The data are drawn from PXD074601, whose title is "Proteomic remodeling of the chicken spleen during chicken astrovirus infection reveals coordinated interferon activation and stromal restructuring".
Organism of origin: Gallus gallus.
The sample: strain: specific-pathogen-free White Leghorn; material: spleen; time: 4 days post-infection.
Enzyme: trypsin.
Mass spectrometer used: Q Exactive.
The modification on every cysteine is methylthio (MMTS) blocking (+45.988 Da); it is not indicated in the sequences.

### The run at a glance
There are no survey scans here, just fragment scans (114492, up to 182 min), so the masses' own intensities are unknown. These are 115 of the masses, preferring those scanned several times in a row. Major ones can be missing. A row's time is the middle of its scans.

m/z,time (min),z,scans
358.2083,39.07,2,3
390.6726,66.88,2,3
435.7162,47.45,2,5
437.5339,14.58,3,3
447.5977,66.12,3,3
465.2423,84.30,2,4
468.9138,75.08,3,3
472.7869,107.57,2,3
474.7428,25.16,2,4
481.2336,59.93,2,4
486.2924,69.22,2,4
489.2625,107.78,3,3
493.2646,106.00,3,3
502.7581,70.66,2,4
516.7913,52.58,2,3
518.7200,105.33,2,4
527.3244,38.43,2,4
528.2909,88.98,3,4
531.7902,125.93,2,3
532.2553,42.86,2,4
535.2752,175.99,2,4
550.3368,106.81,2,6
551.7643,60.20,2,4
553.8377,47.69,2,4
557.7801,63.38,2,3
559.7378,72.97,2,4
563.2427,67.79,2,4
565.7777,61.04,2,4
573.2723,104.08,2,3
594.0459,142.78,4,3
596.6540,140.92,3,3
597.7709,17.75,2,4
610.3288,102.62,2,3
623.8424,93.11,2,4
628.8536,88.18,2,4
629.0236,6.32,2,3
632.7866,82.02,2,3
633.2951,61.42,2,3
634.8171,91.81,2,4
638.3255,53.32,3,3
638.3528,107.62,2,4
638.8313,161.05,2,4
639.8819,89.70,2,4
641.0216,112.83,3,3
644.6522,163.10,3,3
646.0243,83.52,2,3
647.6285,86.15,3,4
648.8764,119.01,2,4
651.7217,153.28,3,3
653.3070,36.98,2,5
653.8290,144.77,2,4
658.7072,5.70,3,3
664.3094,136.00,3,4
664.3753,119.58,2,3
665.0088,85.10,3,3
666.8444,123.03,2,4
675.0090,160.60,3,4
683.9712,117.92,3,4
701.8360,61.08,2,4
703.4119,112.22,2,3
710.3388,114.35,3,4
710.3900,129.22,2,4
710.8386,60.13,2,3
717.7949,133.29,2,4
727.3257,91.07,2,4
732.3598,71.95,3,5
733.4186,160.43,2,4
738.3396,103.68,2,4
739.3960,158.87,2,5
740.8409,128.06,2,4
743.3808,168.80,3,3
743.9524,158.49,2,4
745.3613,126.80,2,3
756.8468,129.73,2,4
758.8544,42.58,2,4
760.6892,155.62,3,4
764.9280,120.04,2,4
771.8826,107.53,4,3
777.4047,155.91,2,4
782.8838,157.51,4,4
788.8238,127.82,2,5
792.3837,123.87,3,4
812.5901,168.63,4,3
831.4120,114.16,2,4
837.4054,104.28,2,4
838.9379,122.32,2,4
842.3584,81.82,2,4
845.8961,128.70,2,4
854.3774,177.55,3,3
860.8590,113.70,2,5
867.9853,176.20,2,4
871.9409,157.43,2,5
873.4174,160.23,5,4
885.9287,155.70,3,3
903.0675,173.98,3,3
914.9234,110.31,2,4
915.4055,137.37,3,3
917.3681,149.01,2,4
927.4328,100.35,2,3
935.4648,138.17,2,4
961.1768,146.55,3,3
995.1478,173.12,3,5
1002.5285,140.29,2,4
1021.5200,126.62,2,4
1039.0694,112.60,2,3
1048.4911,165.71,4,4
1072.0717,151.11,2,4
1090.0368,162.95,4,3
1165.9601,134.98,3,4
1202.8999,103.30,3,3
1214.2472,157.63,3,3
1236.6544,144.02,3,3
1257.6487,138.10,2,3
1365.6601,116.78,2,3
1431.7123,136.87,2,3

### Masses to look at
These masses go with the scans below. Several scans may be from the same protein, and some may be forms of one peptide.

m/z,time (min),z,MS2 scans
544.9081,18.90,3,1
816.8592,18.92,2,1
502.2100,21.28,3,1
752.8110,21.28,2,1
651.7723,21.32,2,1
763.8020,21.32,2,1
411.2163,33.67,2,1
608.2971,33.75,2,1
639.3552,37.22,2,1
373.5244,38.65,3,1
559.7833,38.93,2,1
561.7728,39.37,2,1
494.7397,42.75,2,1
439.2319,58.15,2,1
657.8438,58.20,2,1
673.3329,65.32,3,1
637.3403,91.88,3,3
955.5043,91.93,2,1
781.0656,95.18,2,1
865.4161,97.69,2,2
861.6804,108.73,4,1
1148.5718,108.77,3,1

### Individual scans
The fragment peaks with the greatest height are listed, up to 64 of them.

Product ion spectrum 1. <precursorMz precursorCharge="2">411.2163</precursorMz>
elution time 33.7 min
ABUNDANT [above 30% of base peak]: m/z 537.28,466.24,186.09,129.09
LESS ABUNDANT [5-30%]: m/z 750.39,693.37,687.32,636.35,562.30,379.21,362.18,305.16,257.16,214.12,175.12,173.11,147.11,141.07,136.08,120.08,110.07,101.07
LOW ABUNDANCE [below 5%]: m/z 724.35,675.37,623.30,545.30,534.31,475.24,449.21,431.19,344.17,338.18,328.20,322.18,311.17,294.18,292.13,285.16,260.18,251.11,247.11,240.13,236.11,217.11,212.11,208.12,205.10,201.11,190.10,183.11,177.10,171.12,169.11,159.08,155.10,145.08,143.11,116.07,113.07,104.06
Proposed sequence: AGGVASGFR
Assignment confidence: secure
Protein: Gelsolin (GSN, O93510)
Explained peaks: {"537.28": "y5", "466.24": "y4", "175.12": "y1", "120.08": "Imm-F", "750.39": "y8", "693.37": "y7", "379.21": "y3", "636.35": "y6", "214.12": "int GGV", "362.18": "y3-NH3", "305.16": "y2-NH3", "449.21": "y4-NH3", "285.16": "b4", "177.10": "int GF-CO", "338.18": "b5-H2O", "205.10": "int GF", "292.13": "int SGF"}

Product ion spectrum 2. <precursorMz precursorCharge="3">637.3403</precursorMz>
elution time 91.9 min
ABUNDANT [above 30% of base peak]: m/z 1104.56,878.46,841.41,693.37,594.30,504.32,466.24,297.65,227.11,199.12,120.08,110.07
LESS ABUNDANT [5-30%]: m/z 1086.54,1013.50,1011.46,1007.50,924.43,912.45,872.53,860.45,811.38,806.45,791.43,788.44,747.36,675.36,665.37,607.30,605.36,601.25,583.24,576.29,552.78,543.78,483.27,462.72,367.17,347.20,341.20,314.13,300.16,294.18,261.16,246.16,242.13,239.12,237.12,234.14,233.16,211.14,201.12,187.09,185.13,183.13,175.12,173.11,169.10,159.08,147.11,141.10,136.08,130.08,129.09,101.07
Proposed sequence: HTQVQVLPESGETPLFK
Assignment confidence: secure
Protein: Gelsolin (GSN, O93510)
Explained peaks: {"693.37": "b6", "594.30": "b5", "1104.56": "y10", "504.32": "y4", "878.46": "y8", "297.65": "b5++", "466.24": "b4", "120.08": "Imm-F", "110.07": "Imm-H", "552.78": "y10++", "860.45": "y8-H2O", "294.18": "y2", "806.45": "b7", "147.11": "y1", "1007.50": "y9", "367.17": "b3", "101.07": "Imm-Q", "665.37": "a6", "675.36": "b6-H2O", "791.43": "y7", "605.36": "y5", "239.12": "b2", "601.25": "int PESGET", "576.29": "b5-H2O", "543.78": "y10-H2O++", "261.16": "int LF", "314.13": "int PES", "788.44": "b7-H2O", "1086.54": "y10-H2O"}

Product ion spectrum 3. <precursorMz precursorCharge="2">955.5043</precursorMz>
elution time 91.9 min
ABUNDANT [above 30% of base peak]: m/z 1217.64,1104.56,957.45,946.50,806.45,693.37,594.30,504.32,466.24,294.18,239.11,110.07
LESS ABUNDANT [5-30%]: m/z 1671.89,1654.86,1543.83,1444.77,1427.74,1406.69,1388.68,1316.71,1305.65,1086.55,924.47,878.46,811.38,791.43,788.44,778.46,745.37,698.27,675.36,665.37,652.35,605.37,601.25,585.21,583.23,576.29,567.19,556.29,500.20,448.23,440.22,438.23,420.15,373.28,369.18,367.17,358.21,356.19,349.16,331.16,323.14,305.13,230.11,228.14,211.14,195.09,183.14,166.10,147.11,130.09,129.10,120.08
Same neutral mass as scan 2, in a different charge state and at about the same time. Recurring here: that scan's b7, y1, y2, y4, y5, y7, y8 and y10.
Proposed sequence: HTQVQVLPESGETPLFK
Assignment confidence: secure
Protein: Gelsolin (GSN, O93510)
Explained peaks: {"1104.56": "y10", "504.32": "y4", "806.45": "b7", "110.07": "Imm-H", "239.11": "b2", "693.37": "b6", "946.50": "prec-H2O++", "294.18": "y2", "1217.64": "y11", "594.30": "b5", "466.24": "b4", "788.44": "b7-H2O", "367.17": "b3", "605.37": "y5", "1316.71": "y12", "147.11": "y1", "1406.69": "b13", "878.46": "y8", "1444.77": "y13", "601.25": "int PESGET", "1543.83": "y14", "1388.68": "b13-H2O", "1671.89": "y15", "230.11": "int TQ", "1427.74": "y13-NH3", "675.36": "b6-H2O", "665.37": "a6", "1086.55": "y10-H2O", "500.20": "int PESGE", "120.08": "Imm-F", "778.46": "a7", "228.14": "int QV", "448.23": "b4-H2O", "791.43": "y7", "576.29": "b5-H2O", "1654.86": "y15-NH3", "1305.65": "b12", "349.16": "b3-H2O", "356.19": "int QVQ", "130.09": "y1-NH3", "358.21": "int PLF"}

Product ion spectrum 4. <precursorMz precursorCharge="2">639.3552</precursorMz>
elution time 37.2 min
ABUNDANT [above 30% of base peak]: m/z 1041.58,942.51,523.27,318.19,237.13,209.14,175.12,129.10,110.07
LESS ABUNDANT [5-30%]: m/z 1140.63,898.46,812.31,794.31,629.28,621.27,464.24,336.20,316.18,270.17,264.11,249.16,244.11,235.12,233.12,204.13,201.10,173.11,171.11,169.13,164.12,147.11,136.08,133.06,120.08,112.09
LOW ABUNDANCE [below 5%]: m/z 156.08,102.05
Proposed sequence: HVVPNEVTVQR
Assignment confidence: probable
Protein: Gelsolin (GSN, O93510)
Explained peaks: {"942.51": "y8", "110.07": "Imm-H", "209.14": "a2", "1041.58": "y9", "175.12": "y1", "237.13": "b2", "318.19": "b3-H2O", "336.20": "b3", "1140.63": "y10", "112.09": "Imm-R-NH3"}

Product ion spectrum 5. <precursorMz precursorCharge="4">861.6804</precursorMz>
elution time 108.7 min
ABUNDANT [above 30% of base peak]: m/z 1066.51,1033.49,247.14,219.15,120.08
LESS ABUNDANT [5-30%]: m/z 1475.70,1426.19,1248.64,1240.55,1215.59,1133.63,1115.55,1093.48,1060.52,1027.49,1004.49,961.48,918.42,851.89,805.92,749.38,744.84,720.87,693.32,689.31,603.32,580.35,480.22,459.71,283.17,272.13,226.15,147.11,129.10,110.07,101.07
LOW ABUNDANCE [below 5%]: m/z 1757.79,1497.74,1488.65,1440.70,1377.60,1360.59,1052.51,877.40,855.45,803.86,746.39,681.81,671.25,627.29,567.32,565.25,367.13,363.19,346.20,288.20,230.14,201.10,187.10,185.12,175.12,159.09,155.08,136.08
Proposed sequence: VFVSEEGAEREEMLQVLGPKPSLPQGASDDTK
Assignment confidence: secure
Protein: Gelsolin (GSN, O93510)
Explained peaks: {"1066.51": "y30+++", "1033.49": "y29+++", "219.15": "a2", "247.14": "b2", "120.08": "Imm-F", "1115.55": "y31+++", "918.42": "y9", "1215.59": "y12", "1004.49": "y28+++", "961.48": "y27+++", "129.10": "y1-H2O", "1248.64": "y23++", "749.38": "y15++", "805.92": "y16++", "459.71": "y9++", "147.11": "y1", "720.87": "y14++", "101.07": "Imm-Q", "1497.74": "y15", "565.25": "y5", "855.45": "y17++", "363.19": "y3", "1440.70": "y14", "155.08": "int GP", "681.81": "b12++"}

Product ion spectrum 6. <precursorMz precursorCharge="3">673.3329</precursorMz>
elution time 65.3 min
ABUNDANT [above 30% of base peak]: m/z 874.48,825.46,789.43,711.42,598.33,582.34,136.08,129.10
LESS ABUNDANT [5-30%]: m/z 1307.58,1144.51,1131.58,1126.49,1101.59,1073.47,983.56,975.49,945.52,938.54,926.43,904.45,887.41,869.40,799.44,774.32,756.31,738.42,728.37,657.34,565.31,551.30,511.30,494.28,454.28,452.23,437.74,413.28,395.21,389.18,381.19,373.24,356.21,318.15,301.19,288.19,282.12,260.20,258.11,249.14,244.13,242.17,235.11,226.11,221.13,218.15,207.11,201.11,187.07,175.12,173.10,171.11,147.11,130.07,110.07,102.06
Proposed sequence: DKDQTEGLGEAYISGHVAK
Assignment confidence: secure
Protein: Gelsolin (GSN, O93510)
Explained peaks: {"136.08": "Imm-Y", "598.33": "y6", "711.42": "y7", "874.48": "y8", "945.52": "y9", "187.07": "int EG", "1144.51": "b11", "511.30": "y5", "102.06": "Imm-E", "381.19": "int SGHV", "110.07": "Imm-H", "1073.47": "b10", "774.32": "b7", "282.12": "int SGH", "1131.58": "y11", "887.41": "b8", "258.11": "int GEA", "235.11": "b4-H2O++", "218.15": "y2", "494.28": "y5-NH3", "395.21": "int ISGH", "1307.58": "b12", "869.40": "b8-H2O", "454.28": "y4", "926.43": "b9-H2O", "356.21": "y7++", "437.74": "y8++"}

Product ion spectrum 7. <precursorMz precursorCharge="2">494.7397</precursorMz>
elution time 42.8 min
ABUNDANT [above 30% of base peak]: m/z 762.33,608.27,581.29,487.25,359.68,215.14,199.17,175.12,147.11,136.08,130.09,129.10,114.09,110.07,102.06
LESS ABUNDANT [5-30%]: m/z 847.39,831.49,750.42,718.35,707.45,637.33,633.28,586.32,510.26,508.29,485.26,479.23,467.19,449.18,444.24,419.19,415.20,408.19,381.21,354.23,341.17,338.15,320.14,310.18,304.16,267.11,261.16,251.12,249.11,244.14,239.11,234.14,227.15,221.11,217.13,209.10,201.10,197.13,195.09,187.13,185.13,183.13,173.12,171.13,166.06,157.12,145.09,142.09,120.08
Proposed sequence: (+42.01)-VEHAEFSK
Assignment confidence: secure
Protein: Gelsolin (GSN, O93510)
Explained peaks: {"110.07": "Imm-H", "114.09": "a1", "147.11": "y1", "102.06": "Imm-E", "581.29": "y5", "359.68": "y6++", "130.09": "y1-NH3", "608.27": "b5", "120.08": "Imm-F", "234.14": "y2", "408.19": "b3", "479.23": "b4", "415.20": "y7-H2O++", "338.15": "int EHA", "718.35": "y6", "381.21": "y3", "142.09": "b1", "320.14": "int EHA-H2O", "847.39": "y7", "510.26": "y4", "467.19": "int EHAE"}

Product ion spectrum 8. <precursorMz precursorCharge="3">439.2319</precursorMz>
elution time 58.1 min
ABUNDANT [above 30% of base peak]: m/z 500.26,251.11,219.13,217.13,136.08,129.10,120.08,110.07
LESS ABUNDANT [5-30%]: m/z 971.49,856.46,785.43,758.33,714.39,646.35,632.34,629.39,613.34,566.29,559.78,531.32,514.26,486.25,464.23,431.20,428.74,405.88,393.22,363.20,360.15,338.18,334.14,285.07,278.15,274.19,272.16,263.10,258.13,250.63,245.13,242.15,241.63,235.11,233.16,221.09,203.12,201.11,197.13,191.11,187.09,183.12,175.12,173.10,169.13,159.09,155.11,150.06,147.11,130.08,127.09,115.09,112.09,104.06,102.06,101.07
Proposed sequence: VPFDAATLHTSR via the M+1 peak
Assignment confidence: secure
Protein: Gelsolin (GSN, O93510)
Explained peaks: {"120.08": "Imm-F", "110.07": "Imm-H", "500.26": "y4", "175.12": "y1", "363.20": "y3", "714.39": "y6", "856.46": "y8", "263.10": "int FD", "785.43": "y7", "173.10": "y3-H2O++", "405.88": "y11+++", "971.49": "y9", "613.34": "y5", "486.25": "y9++", "360.15": "int PFD", "334.14": "int FDA", "250.63": "y4++", "169.13": "a2", "559.78": "y10++", "235.11": "int FD-CO", "428.74": "y8++", "197.13": "b2", "112.09": "Imm-R-NH3", "393.22": "y7++", "241.63": "y4-H2O++", "245.13": "y2-NH3"}

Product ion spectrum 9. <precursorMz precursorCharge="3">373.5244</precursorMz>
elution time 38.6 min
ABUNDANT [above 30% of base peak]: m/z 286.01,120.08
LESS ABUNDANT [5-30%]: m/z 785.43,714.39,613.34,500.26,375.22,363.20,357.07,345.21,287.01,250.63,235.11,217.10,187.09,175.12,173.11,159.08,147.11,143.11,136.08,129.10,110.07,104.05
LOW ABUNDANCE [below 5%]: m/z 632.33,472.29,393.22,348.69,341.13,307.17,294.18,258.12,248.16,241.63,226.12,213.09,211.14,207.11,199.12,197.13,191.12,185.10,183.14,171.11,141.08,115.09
Proposed sequence: FDAATLHTSR
Assignment confidence: secure
Protein: Gelsolin (GSN, O93510)
Explained peaks: {"120.08": "Imm-F", "500.26": "y4", "110.07": "Imm-H", "175.12": "y1", "363.20": "y3", "250.63": "y4++", "714.39": "y6", "613.34": "y5", "235.11": "a2", "785.43": "y7", "241.63": "y4-H2O++", "393.22": "y7++", "307.17": "y5++", "348.69": "y6-H2O++"}

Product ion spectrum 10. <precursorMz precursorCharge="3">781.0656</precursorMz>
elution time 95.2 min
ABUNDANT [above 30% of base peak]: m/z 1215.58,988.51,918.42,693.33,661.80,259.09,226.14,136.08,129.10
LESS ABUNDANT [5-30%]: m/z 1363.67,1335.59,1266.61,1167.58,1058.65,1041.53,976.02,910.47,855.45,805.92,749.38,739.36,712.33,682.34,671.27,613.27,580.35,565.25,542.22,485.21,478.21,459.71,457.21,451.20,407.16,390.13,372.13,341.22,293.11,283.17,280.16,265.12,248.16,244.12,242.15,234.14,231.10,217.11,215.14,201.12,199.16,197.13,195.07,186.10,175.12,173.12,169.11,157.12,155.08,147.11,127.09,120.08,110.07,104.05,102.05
Proposed sequence: EEMLQVLGPKPSLPQGASDDTK via the M+1 peak
Assignment confidence: secure
Protein: Gelsolin (GSN, O93510)
Explained peaks: {"918.42": "y9", "1215.58": "y12", "259.09": "b2", "805.92": "y16++", "248.16": "y2", "855.45": "y17++", "749.38": "y15++", "231.10": "a2", "372.13": "b3-H2O", "613.27": "b5-H2O", "459.71": "y9++", "976.02": "y19++", "104.05": "Imm-M", "147.11": "y1", "1041.53": "y20++", "910.47": "y18-H2O++", "390.13": "b3", "485.21": "b4-H2O", "712.33": "b6-H2O", "102.05": "a1", "565.25": "y5", "451.20": "y9-NH3++", "341.22": "int LQV", "478.21": "y4"}

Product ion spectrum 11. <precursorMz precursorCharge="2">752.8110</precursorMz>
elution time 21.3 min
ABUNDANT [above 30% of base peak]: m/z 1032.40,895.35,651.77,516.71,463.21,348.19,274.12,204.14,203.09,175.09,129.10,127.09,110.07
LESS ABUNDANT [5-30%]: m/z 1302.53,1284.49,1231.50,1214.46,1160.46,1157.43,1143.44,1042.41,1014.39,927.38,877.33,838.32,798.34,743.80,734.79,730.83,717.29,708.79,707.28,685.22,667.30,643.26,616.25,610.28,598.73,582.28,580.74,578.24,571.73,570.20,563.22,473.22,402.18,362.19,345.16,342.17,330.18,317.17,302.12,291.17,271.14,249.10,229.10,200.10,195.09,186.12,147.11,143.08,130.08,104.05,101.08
Proposed sequence: AMAAQHGMEDDGSGK
Assignment confidence: secure
Protein: Gelsolin (GSN, O93510)
Explained peaks: {"895.35": "y9", "1032.40": "y10", "274.12": "b3", "348.19": "y4", "651.77": "y13++", "175.09": "a2", "516.71": "y10++", "204.14": "y2", "129.10": "y1-H2O", "463.21": "y5", "110.07": "Imm-H", "345.16": "b4", "743.80": "prec-H2O++", "616.25": "y12++", "571.73": "y11-H2O++", "147.11": "y1", "610.28": "b6", "1143.44": "y11-NH3", "582.28": "a6", "291.17": "y3", "1157.43": "b11", "578.24": "y6", "1302.53": "y13", "717.29": "y14++", "838.32": "y8", "707.28": "y7", "130.08": "y1-NH3", "1231.50": "y12", "1014.39": "y10-H2O", "1042.41": "b10", "317.17": "a4", "667.30": "b7", "271.14": "int AAQ", "143.08": "int AA", "643.26": "y13-NH3++", "473.22": "b5", "798.34": "b8", "1160.46": "y11", "1214.46": "b12", "877.33": "y9-H2O", "927.38": "b9", "330.18": "y4-H2O", "200.10": "int AQ", "580.74": "y11++", "402.18": "int MAAQ", "104.05": "Imm-M"}

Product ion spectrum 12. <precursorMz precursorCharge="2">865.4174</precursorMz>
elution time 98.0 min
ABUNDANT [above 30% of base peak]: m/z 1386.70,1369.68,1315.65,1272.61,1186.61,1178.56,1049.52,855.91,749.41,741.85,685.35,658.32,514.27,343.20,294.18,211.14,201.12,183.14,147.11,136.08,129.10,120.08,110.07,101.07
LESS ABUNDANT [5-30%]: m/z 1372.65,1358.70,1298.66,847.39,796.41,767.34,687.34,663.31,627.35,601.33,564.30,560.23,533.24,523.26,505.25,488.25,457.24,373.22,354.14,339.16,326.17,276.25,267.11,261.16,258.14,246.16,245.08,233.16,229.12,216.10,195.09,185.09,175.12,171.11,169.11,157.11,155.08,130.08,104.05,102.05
Proposed sequence: EVQGHESSTFLGYFK via the M+1 peak
Assignment confidence: secure
Protein: Gelsolin (GSN, O93510)
Explained peaks: {"120.08": "Imm-F", "855.91": "prec-H2O++", "294.18": "y2", "136.08": "Imm-Y", "110.07": "Imm-H", "658.32": "y11++", "1272.61": "b12", "147.11": "y1", "514.27": "y4", "741.85": "y13-H2O++", "101.07": "Imm-Q", "1178.56": "y10", "1049.52": "y9", "201.12": "a2", "1372.65": "y12", "130.08": "y1-NH3", "233.16": "int FL-CO", "627.35": "y5", "457.24": "y3", "354.14": "int HES", "229.12": "b2", "195.09": "int GH", "767.34": "b7", "171.11": "int LG", "339.16": "b3-H2O", "533.24": "b5-H2O", "267.11": "int HE", "261.16": "int FL"}

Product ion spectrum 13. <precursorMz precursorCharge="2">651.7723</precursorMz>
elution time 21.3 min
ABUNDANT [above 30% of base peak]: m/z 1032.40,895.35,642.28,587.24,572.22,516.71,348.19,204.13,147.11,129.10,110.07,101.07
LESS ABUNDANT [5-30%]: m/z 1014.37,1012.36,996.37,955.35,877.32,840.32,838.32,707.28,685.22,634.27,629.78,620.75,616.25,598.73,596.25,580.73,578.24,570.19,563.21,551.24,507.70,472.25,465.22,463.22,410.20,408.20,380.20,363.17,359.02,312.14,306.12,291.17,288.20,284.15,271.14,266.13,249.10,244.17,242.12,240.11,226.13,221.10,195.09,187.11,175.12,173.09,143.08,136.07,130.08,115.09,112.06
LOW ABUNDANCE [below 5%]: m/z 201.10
Compared with scan 11, the neutral mass is about 202.08 Da lighter. Shared peaks include that scan's y6, y7, y8, y9, y10, y10++, y11++ and y12++. Moved by the same mass: scan 11's b4 to 143.08 (b2 here), b5 to 271.14 (b3 here), b6 to 408.20 (b4 here), b7 to 465.22 (b5 here), b8 to 596.25 (b6 here).
Proposed sequence: AAQHGMEDDGSGK
Assignment confidence: secure
Protein: Gelsolin (GSN, O93510)
Explained peaks: {"895.35": "y9", "110.07": "Imm-H", "516.71": "y10++", "1032.40": "y10", "572.22": "y11-NH3++", "348.19": "y4", "204.13": "y2", "463.22": "y5", "380.20": "a4", "143.08": "b2", "408.20": "b4", "838.32": "y8", "707.28": "y7", "578.24": "y6", "291.17": "y3", "115.09": "a2", "616.25": "y12++", "955.35": "b9", "465.22": "b5", "271.14": "b3", "840.32": "b8", "507.70": "y10-H2O++", "195.09": "int HG", "596.25": "b6", "580.73": "y11++", "187.11": "y2-NH3"}

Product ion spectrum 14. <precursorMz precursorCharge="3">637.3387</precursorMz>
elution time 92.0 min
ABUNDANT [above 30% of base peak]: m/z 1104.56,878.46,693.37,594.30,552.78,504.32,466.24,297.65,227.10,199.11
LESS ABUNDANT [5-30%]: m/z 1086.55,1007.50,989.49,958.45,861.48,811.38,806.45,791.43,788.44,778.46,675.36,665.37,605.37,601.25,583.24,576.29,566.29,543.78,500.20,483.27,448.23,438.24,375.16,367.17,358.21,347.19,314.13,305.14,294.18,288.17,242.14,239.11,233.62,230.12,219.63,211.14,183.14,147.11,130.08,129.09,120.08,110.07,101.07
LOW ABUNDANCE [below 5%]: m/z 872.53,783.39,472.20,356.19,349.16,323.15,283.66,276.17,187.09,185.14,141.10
The same neutral mass as scan 3, at another charge and at about the same time. Recurring here: that scan's b7, y1, y2, y4, y5, y7, y8 and y10.
Proposed sequence: HTQVQVLPESGETPLFK
Assignment confidence: secure
Protein: Gelsolin (GSN, O93510)
Explained peaks: {"594.30": "b5", "693.37": "b6", "1104.56": "y10", "504.32": "y4", "466.24": "b4", "878.46": "y8", "297.65": "b5++", "227.10": "int PE", "552.78": "y10++", "806.45": "b7", "294.18": "y2", "367.17": "b3", "1007.50": "y9", "110.07": "Imm-H", "675.36": "b6-H2O", "665.37": "a6", "791.43": "y7", "101.07": "Imm-Q", "605.37": "y5", "239.11": "b2", "601.25": "int PESGET", "147.11": "y1", "314.13": "int PES", "576.29": "b5-H2O", "120.08": "Imm-F", "347.19": "b6++", "788.44": "b7-H2O", "233.62": "b4++", "1086.55": "y10-H2O", "543.78": "y10-H2O++", "438.24": "a4", "500.20": "int PESGE", "358.21": "int PLF", "989.49": "y9-H2O", "778.46": "a7", "448.23": "b4-H2O", "276.17": "y2-H2O", "349.16": "b3-H2O"}

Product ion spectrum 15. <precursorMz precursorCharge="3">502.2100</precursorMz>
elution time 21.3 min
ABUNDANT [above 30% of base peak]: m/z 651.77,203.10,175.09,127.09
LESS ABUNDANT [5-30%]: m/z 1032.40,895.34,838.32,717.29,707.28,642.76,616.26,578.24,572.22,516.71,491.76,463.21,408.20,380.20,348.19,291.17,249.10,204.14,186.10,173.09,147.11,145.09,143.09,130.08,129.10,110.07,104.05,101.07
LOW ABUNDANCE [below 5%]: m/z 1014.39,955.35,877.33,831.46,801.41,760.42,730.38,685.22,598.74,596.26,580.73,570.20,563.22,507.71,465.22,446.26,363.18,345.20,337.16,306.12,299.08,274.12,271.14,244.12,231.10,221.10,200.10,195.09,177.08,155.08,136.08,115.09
Same neutral mass as scan 11, in a different charge state and at about the same time. Shared peaks include scan 11's y7, y8, y9, y10, y10++, y11++, y13++ and y14++.
Proposed sequence: AMAAQHGMEDDGSGK
Assignment confidence: secure
Protein: Gelsolin (GSN, O93510)
Explained peaks: {"175.09": "a2", "651.77": "y13++", "516.71": "y10++", "895.34": "y9", "110.07": "Imm-H", "348.19": "y4", "1032.40": "y10", "572.22": "y11-NH3++", "104.05": "Imm-M", "463.21": "y5", "147.11": "y1", "838.32": "y8", "707.28": "y7", "642.76": "y13-H2O++", "578.24": "y6", "291.17": "y3", "408.20": "int AAQH", "717.29": "y14++", "271.14": "int AAQ", "200.10": "int AQ", "274.12": "b3", "195.09": "int HG", "507.71": "y10-H2O++", "1014.39": "y10-H2O", "337.16": "int AQH", "877.33": "y9-H2O", "580.73": "y11++"}

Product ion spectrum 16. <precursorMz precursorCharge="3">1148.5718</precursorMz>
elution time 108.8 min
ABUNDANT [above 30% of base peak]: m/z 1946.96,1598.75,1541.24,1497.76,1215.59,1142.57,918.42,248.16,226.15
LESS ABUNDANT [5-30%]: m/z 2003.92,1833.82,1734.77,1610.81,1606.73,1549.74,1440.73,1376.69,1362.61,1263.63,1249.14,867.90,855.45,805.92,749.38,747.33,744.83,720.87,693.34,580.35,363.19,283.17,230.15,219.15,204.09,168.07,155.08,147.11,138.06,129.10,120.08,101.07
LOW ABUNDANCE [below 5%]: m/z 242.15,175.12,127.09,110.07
Same neutral mass as scan 5, at another charge and at about the same time. Recurring here: that scan's y9, y12, y14, y14++, y15, y15++, y16++ and y17++.
Proposed sequence: VFVSEEGAEREEMLQVLGPKPSLPQGASDDTK
Assignment confidence: probable
Protein: Gelsolin (GSN, O93510)
Explained peaks: {"1598.75": "b30++", "1142.57": "prec-H2O+++", "1215.59": "y12", "248.16": "y2", "918.42": "y9", "1946.96": "b17", "1497.76": "y15", "1541.24": "b29++", "129.10": "y1-H2O", "749.38": "y15++", "1263.63": "b23++", "1440.73": "y14", "219.15": "a2", "867.90": "b15++", "1549.74": "y29++", "147.11": "y1", "805.92": "y16++", "363.19": "y3", "1606.73": "b14", "720.87": "y14++", "1362.61": "b12", "747.33": "b13++", "120.08": "Imm-F", "855.45": "y17++", "1610.81": "y16", "155.08": "int GP", "101.07": "Imm-Q", "230.15": "y2-H2O", "127.09": "int GP-CO", "242.15": "int LQ"}

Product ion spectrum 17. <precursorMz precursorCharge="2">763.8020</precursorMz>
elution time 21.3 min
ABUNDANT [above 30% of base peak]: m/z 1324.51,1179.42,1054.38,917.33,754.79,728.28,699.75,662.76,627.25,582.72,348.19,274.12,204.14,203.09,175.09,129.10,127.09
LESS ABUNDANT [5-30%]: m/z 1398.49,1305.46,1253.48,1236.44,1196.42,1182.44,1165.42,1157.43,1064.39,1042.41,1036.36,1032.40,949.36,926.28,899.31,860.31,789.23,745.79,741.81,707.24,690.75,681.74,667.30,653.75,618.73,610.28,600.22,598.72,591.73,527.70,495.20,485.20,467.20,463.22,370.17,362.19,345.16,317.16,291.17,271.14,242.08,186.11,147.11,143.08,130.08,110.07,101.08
Compared with scan 15, the neutral mass is about 21.98 Da heavier. Recurring here: that scan's b3, y1, y3, y4 and y5. Shifted by that mass, divided by the ion's charge: that scan's y6 to 600.22, y8 to 860.31, y9 to 917.33, y10 to 1054.38, y10++ to 527.70.
Proposed sequence: AMAAQHGMEDDGSGK, carrying a sodium ion in place of a proton (+21.982 Da) at an undetermined site
Assignment confidence: probable
Protein: Gelsolin (GSN, O93510)
Explained peaks: {"917.33": "y9", "1054.38": "y10", "203.09": "b2", "274.12": "b3", "754.79": "prec-H2O++", "662.76": "y13++", "175.09": "a2", "627.25": "y12++", "1179.42": "b11", "348.19": "y4", "728.28": "y14++", "1324.51": "y13", "582.72": "y11-H2O++", "129.10": "y1-H2O", "1253.48": "y12", "527.70": "y10++", "1064.39": "b10", "1182.44": "y11", "345.16": "b4", "110.07": "Imm-H", "1165.42": "y11-NH3", "463.22": "y5", "147.11": "y1", "610.28": "b6", "690.75": "b14++", "1236.44": "b12", "860.31": "y8", "291.17": "y3", "899.31": "y9-H2O", "130.08": "y1-NH3", "600.22": "y6", "271.14": "int AAQ", "618.73": "b12++", "1305.46": "b13-H2O", "667.30": "b7", "681.74": "b14-H2O++", "591.73": "y11++", "143.08": "int AA", "317.16": "a4"}

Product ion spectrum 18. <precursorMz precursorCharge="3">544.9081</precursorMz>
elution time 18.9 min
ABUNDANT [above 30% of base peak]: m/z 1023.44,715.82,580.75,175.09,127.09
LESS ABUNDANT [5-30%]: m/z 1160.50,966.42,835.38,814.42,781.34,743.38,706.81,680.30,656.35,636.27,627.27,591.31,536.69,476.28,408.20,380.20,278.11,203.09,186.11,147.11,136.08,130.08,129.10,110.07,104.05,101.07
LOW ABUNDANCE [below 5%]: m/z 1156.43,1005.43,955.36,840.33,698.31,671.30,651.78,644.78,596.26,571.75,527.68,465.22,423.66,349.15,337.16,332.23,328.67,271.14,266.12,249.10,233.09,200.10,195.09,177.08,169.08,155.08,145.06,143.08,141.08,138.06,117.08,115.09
Against scan 15, this peptide measures about 128.09 Da heavier. Shared peaks include that scan's y1. Shifted by that mass: scan 15's y4 to 476.28 (y5 here), y5 to 591.31 (y6 here), y7 to 835.38 (y8 here), y8 to 966.42 (y9 here), y9 to 1023.44 (y10 here).
Proposed sequence: AMAAQHGMEDDGSGKK
Assignment confidence: secure
Protein: Gelsolin (GSN, O93510)
Explained peaks: {"715.82": "y14++", "175.09": "a2", "580.75": "y11++", "1023.44": "y10", "129.10": "y1-H2O", "203.09": "b2", "110.07": "Imm-H", "680.30": "y13++", "636.27": "y12-NH3++", "706.81": "y14-H2O++", "476.28": "y5", "1160.50": "y11", "781.34": "y15++", "104.05": "Imm-M", "147.11": "y1", "591.31": "y6", "408.20": "int AAQH", "835.38": "y8", "966.42": "y9", "143.08": "int AA", "571.75": "y11-H2O++", "671.30": "y13-H2O++", "644.78": "y12++", "200.10": "int AQ", "115.09": "int AA-CO", "332.23": "y3", "195.09": "int HG", "1005.43": "y10-H2O", "337.16": "int AQH", "271.14": "int AAQ", "266.12": "int QH"}

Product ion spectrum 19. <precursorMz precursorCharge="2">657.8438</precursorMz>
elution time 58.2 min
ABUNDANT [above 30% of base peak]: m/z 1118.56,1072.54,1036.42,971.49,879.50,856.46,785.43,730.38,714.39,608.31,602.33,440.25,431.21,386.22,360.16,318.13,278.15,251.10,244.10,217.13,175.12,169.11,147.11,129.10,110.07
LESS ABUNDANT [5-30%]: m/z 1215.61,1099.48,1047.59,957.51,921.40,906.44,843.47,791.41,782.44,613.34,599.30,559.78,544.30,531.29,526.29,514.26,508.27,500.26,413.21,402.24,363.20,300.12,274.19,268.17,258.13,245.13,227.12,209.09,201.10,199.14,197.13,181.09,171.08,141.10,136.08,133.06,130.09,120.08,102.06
Compared with scan 9, this peptide measures about 196.12 Da heavier. The peaks in common include scan 9's y1, y3, y4, y5, y6 and y7.
Proposed sequence: VPFDAATLHTSR
Assignment confidence: secure
Protein: Gelsolin (GSN, O93510)
Explained peaks: {"971.49": "y9", "1118.56": "y10", "608.31": "y11++", "856.46": "y8", "110.07": "Imm-H", "785.43": "y7", "175.12": "y1", "360.16": "int PFD", "714.39": "y6", "197.13": "b2", "500.26": "y4", "120.08": "Imm-F", "245.13": "y2-NH3", "613.34": "y5", "599.30": "y11-H2O++", "1215.61": "y11", "559.78": "y10++", "363.20": "y3"}

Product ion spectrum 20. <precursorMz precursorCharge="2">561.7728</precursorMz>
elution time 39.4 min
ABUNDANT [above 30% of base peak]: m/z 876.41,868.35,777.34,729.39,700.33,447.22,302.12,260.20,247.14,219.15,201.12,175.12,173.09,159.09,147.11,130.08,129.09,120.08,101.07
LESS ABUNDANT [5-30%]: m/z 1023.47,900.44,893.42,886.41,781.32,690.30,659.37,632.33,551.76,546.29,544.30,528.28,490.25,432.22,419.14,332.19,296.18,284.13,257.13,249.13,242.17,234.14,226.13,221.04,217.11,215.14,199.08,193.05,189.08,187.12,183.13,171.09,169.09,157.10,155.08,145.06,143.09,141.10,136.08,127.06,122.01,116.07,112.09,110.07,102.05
Proposed sequence: VFVSEEGAER
Assignment confidence: secure
Protein: Gelsolin (GSN, O93510)
Explained peaks: {"777.34": "y7", "120.08": "Imm-F", "876.41": "y8", "219.15": "a2", "247.14": "b2", "175.12": "y1", "102.05": "Imm-E", "1023.47": "y9", "432.22": "y4", "690.30": "y6", "112.09": "Imm-R-NH3"}
Probably mixed in: AGQSCAADDIK, charge 2, m/z 562.74; its peaks: y1 147.11, y2 260.20, y4 490.25, y6 632.33, y7 781.32, y8 868.35

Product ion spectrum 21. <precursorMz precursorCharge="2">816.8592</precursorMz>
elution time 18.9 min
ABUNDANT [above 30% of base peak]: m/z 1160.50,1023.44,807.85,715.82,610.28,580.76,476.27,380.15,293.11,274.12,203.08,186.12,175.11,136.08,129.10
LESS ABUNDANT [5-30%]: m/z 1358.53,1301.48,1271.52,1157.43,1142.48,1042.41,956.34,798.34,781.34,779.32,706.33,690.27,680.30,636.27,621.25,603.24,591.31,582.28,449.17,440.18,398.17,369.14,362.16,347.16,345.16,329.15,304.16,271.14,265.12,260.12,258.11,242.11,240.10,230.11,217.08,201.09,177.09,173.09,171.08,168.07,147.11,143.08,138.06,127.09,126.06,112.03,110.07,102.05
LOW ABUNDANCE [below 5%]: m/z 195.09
The same neutral mass as scan 18, in a different charge state and at about the same time. The peaks in common include that scan's y1, y6, y10, y11, y11++, y13++, y14++ and y15++.
Proposed sequence: AMAAQHGMEDDGSGKK
Assignment confidence: secure
Protein: Gelsolin (GSN, O93510)
Explained peaks: {"1023.44": "y10", "1160.50": "y11", "129.10": "y1-H2O", "274.12": "b3", "807.85": "prec-H2O++", "203.08": "b2", "580.76": "y11++", "715.82": "y14++", "610.28": "b6", "636.27": "y12-NH3++", "591.31": "y6", "345.16": "b4", "680.30": "y13++", "582.28": "a6", "1157.43": "b11", "798.34": "b8", "110.07": "Imm-H", "147.11": "y1", "706.33": "y7", "1042.41": "b10", "1271.52": "y12-NH3", "1301.48": "b13", "781.34": "y15++", "1142.48": "y11-H2O", "271.14": "int AAQ", "143.08": "int AA", "195.09": "int HG"}

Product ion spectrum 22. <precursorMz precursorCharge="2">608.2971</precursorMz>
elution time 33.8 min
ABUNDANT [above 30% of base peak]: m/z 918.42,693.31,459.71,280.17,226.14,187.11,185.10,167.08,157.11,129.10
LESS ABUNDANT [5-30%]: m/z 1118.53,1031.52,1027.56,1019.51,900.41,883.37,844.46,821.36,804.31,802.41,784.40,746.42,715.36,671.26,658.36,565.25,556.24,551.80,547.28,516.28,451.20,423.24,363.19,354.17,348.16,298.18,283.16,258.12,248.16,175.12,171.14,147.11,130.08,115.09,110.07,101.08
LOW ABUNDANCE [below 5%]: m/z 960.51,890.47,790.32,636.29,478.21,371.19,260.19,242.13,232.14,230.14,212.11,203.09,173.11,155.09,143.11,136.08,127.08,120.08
Relative to scan 5, the neutral mass is about 2228.11 Da lighter. The peaks in common include that scan's y3, y5, y9 and y9++.
Proposed sequence: PSLPQGASDDTK
Assignment confidence: secure
Protein: Gelsolin (GSN, O93510)
Explained peaks: {"918.42": "y9", "167.08": "b2-H2O", "459.71": "y9++", "693.31": "y7", "280.17": "b3-H2O", "248.16": "y2", "900.41": "y9-H2O", "298.18": "b3", "565.25": "y5", "556.24": "int PQGASD", "821.36": "y8", "1118.53": "y11", "451.20": "y9-NH3++", "363.19": "y3", "636.29": "y6", "478.21": "y4"}

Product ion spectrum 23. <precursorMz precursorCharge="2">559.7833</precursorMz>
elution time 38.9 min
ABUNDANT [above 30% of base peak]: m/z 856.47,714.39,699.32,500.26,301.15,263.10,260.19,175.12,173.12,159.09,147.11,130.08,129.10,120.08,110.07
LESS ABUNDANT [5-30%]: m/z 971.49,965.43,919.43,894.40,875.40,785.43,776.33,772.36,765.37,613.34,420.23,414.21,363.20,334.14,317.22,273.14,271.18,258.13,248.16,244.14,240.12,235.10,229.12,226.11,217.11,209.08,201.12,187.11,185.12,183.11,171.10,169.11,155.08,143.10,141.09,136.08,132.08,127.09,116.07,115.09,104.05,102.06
Same neutral mass as scan 9, in a different charge state and at about the same time. Recurring here: scan 9's y1, y3, y4, y5, y6 and y7.
Proposed sequence: FDAATLHTSR
Assignment confidence: secure
Protein: Gelsolin (GSN, O93510)
Explained peaks: {"120.08": "Imm-F", "175.12": "y1", "110.07": "Imm-H", "263.10": "b2", "500.26": "y4", "714.39": "y6", "856.47": "y8", "613.34": "y5", "334.14": "b3", "971.49": "y9", "785.43": "y7", "363.20": "y3", "244.14": "y2-H2O", "420.23": "y8-NH3++"}

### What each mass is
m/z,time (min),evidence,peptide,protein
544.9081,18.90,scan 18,AMAAQHGMEDDGSGKK,GSN
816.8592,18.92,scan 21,AMAAQHGMEDDGSGKK,GSN
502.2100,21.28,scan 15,AMAAQHGMEDDGSGK,GSN
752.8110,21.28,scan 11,AMAAQHGMEDDGSGK,GSN
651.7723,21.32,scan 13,AAQHGMEDDGSGK,GSN
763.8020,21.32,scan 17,"AMAAQHGMEDDGSGK, carrying a sodium ion in place of a proton (+21.982 Da) at an undetermined site",GSN
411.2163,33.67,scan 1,AGGVASGFR,GSN
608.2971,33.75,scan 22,PSLPQGASDDTK,GSN
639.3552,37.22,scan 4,HVVPNEVTVQR,GSN
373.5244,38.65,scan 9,FDAATLHTSR,GSN
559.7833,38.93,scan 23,FDAATLHTSR,GSN
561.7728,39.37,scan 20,VFVSEEGAER,GSN
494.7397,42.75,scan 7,(+42.01)-VEHAEFSK,GSN
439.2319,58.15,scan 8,VPFDAATLHTSR via the M+1 peak,GSN
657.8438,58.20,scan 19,VPFDAATLHTSR,GSN
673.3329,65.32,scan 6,DKDQTEGLGEAYISGHVAK,GSN
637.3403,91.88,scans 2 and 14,HTQVQVLPESGETPLFK,GSN
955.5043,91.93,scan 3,HTQVQVLPESGETPLFK,GSN
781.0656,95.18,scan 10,EEMLQVLGPKPSLPQGASDDTK via the M+1 peak,GSN
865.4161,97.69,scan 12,EVQGHESSTFLGYFK via the M+1 peak,GSN
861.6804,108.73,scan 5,VFVSEEGAEREEMLQVLGPKPSLPQGASDDTK,GSN
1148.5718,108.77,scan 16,VFVSEEGAEREEMLQVLGPKPSLPQGASDDTK,GSN

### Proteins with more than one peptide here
- Scans 1, 2, 3, 4, 5, 6, 7, 8, 9, 10, 11, 12, 13, 14, 15, 16, 17, 18, 19, 20, 21, 22 and 23: 15 peptides of Gelsolin (GSN, O93510). These scans cover residues 50-57, 144-158, 165-184, 254-285, 370-386, 394-412 and 416-443 of its 778 residues.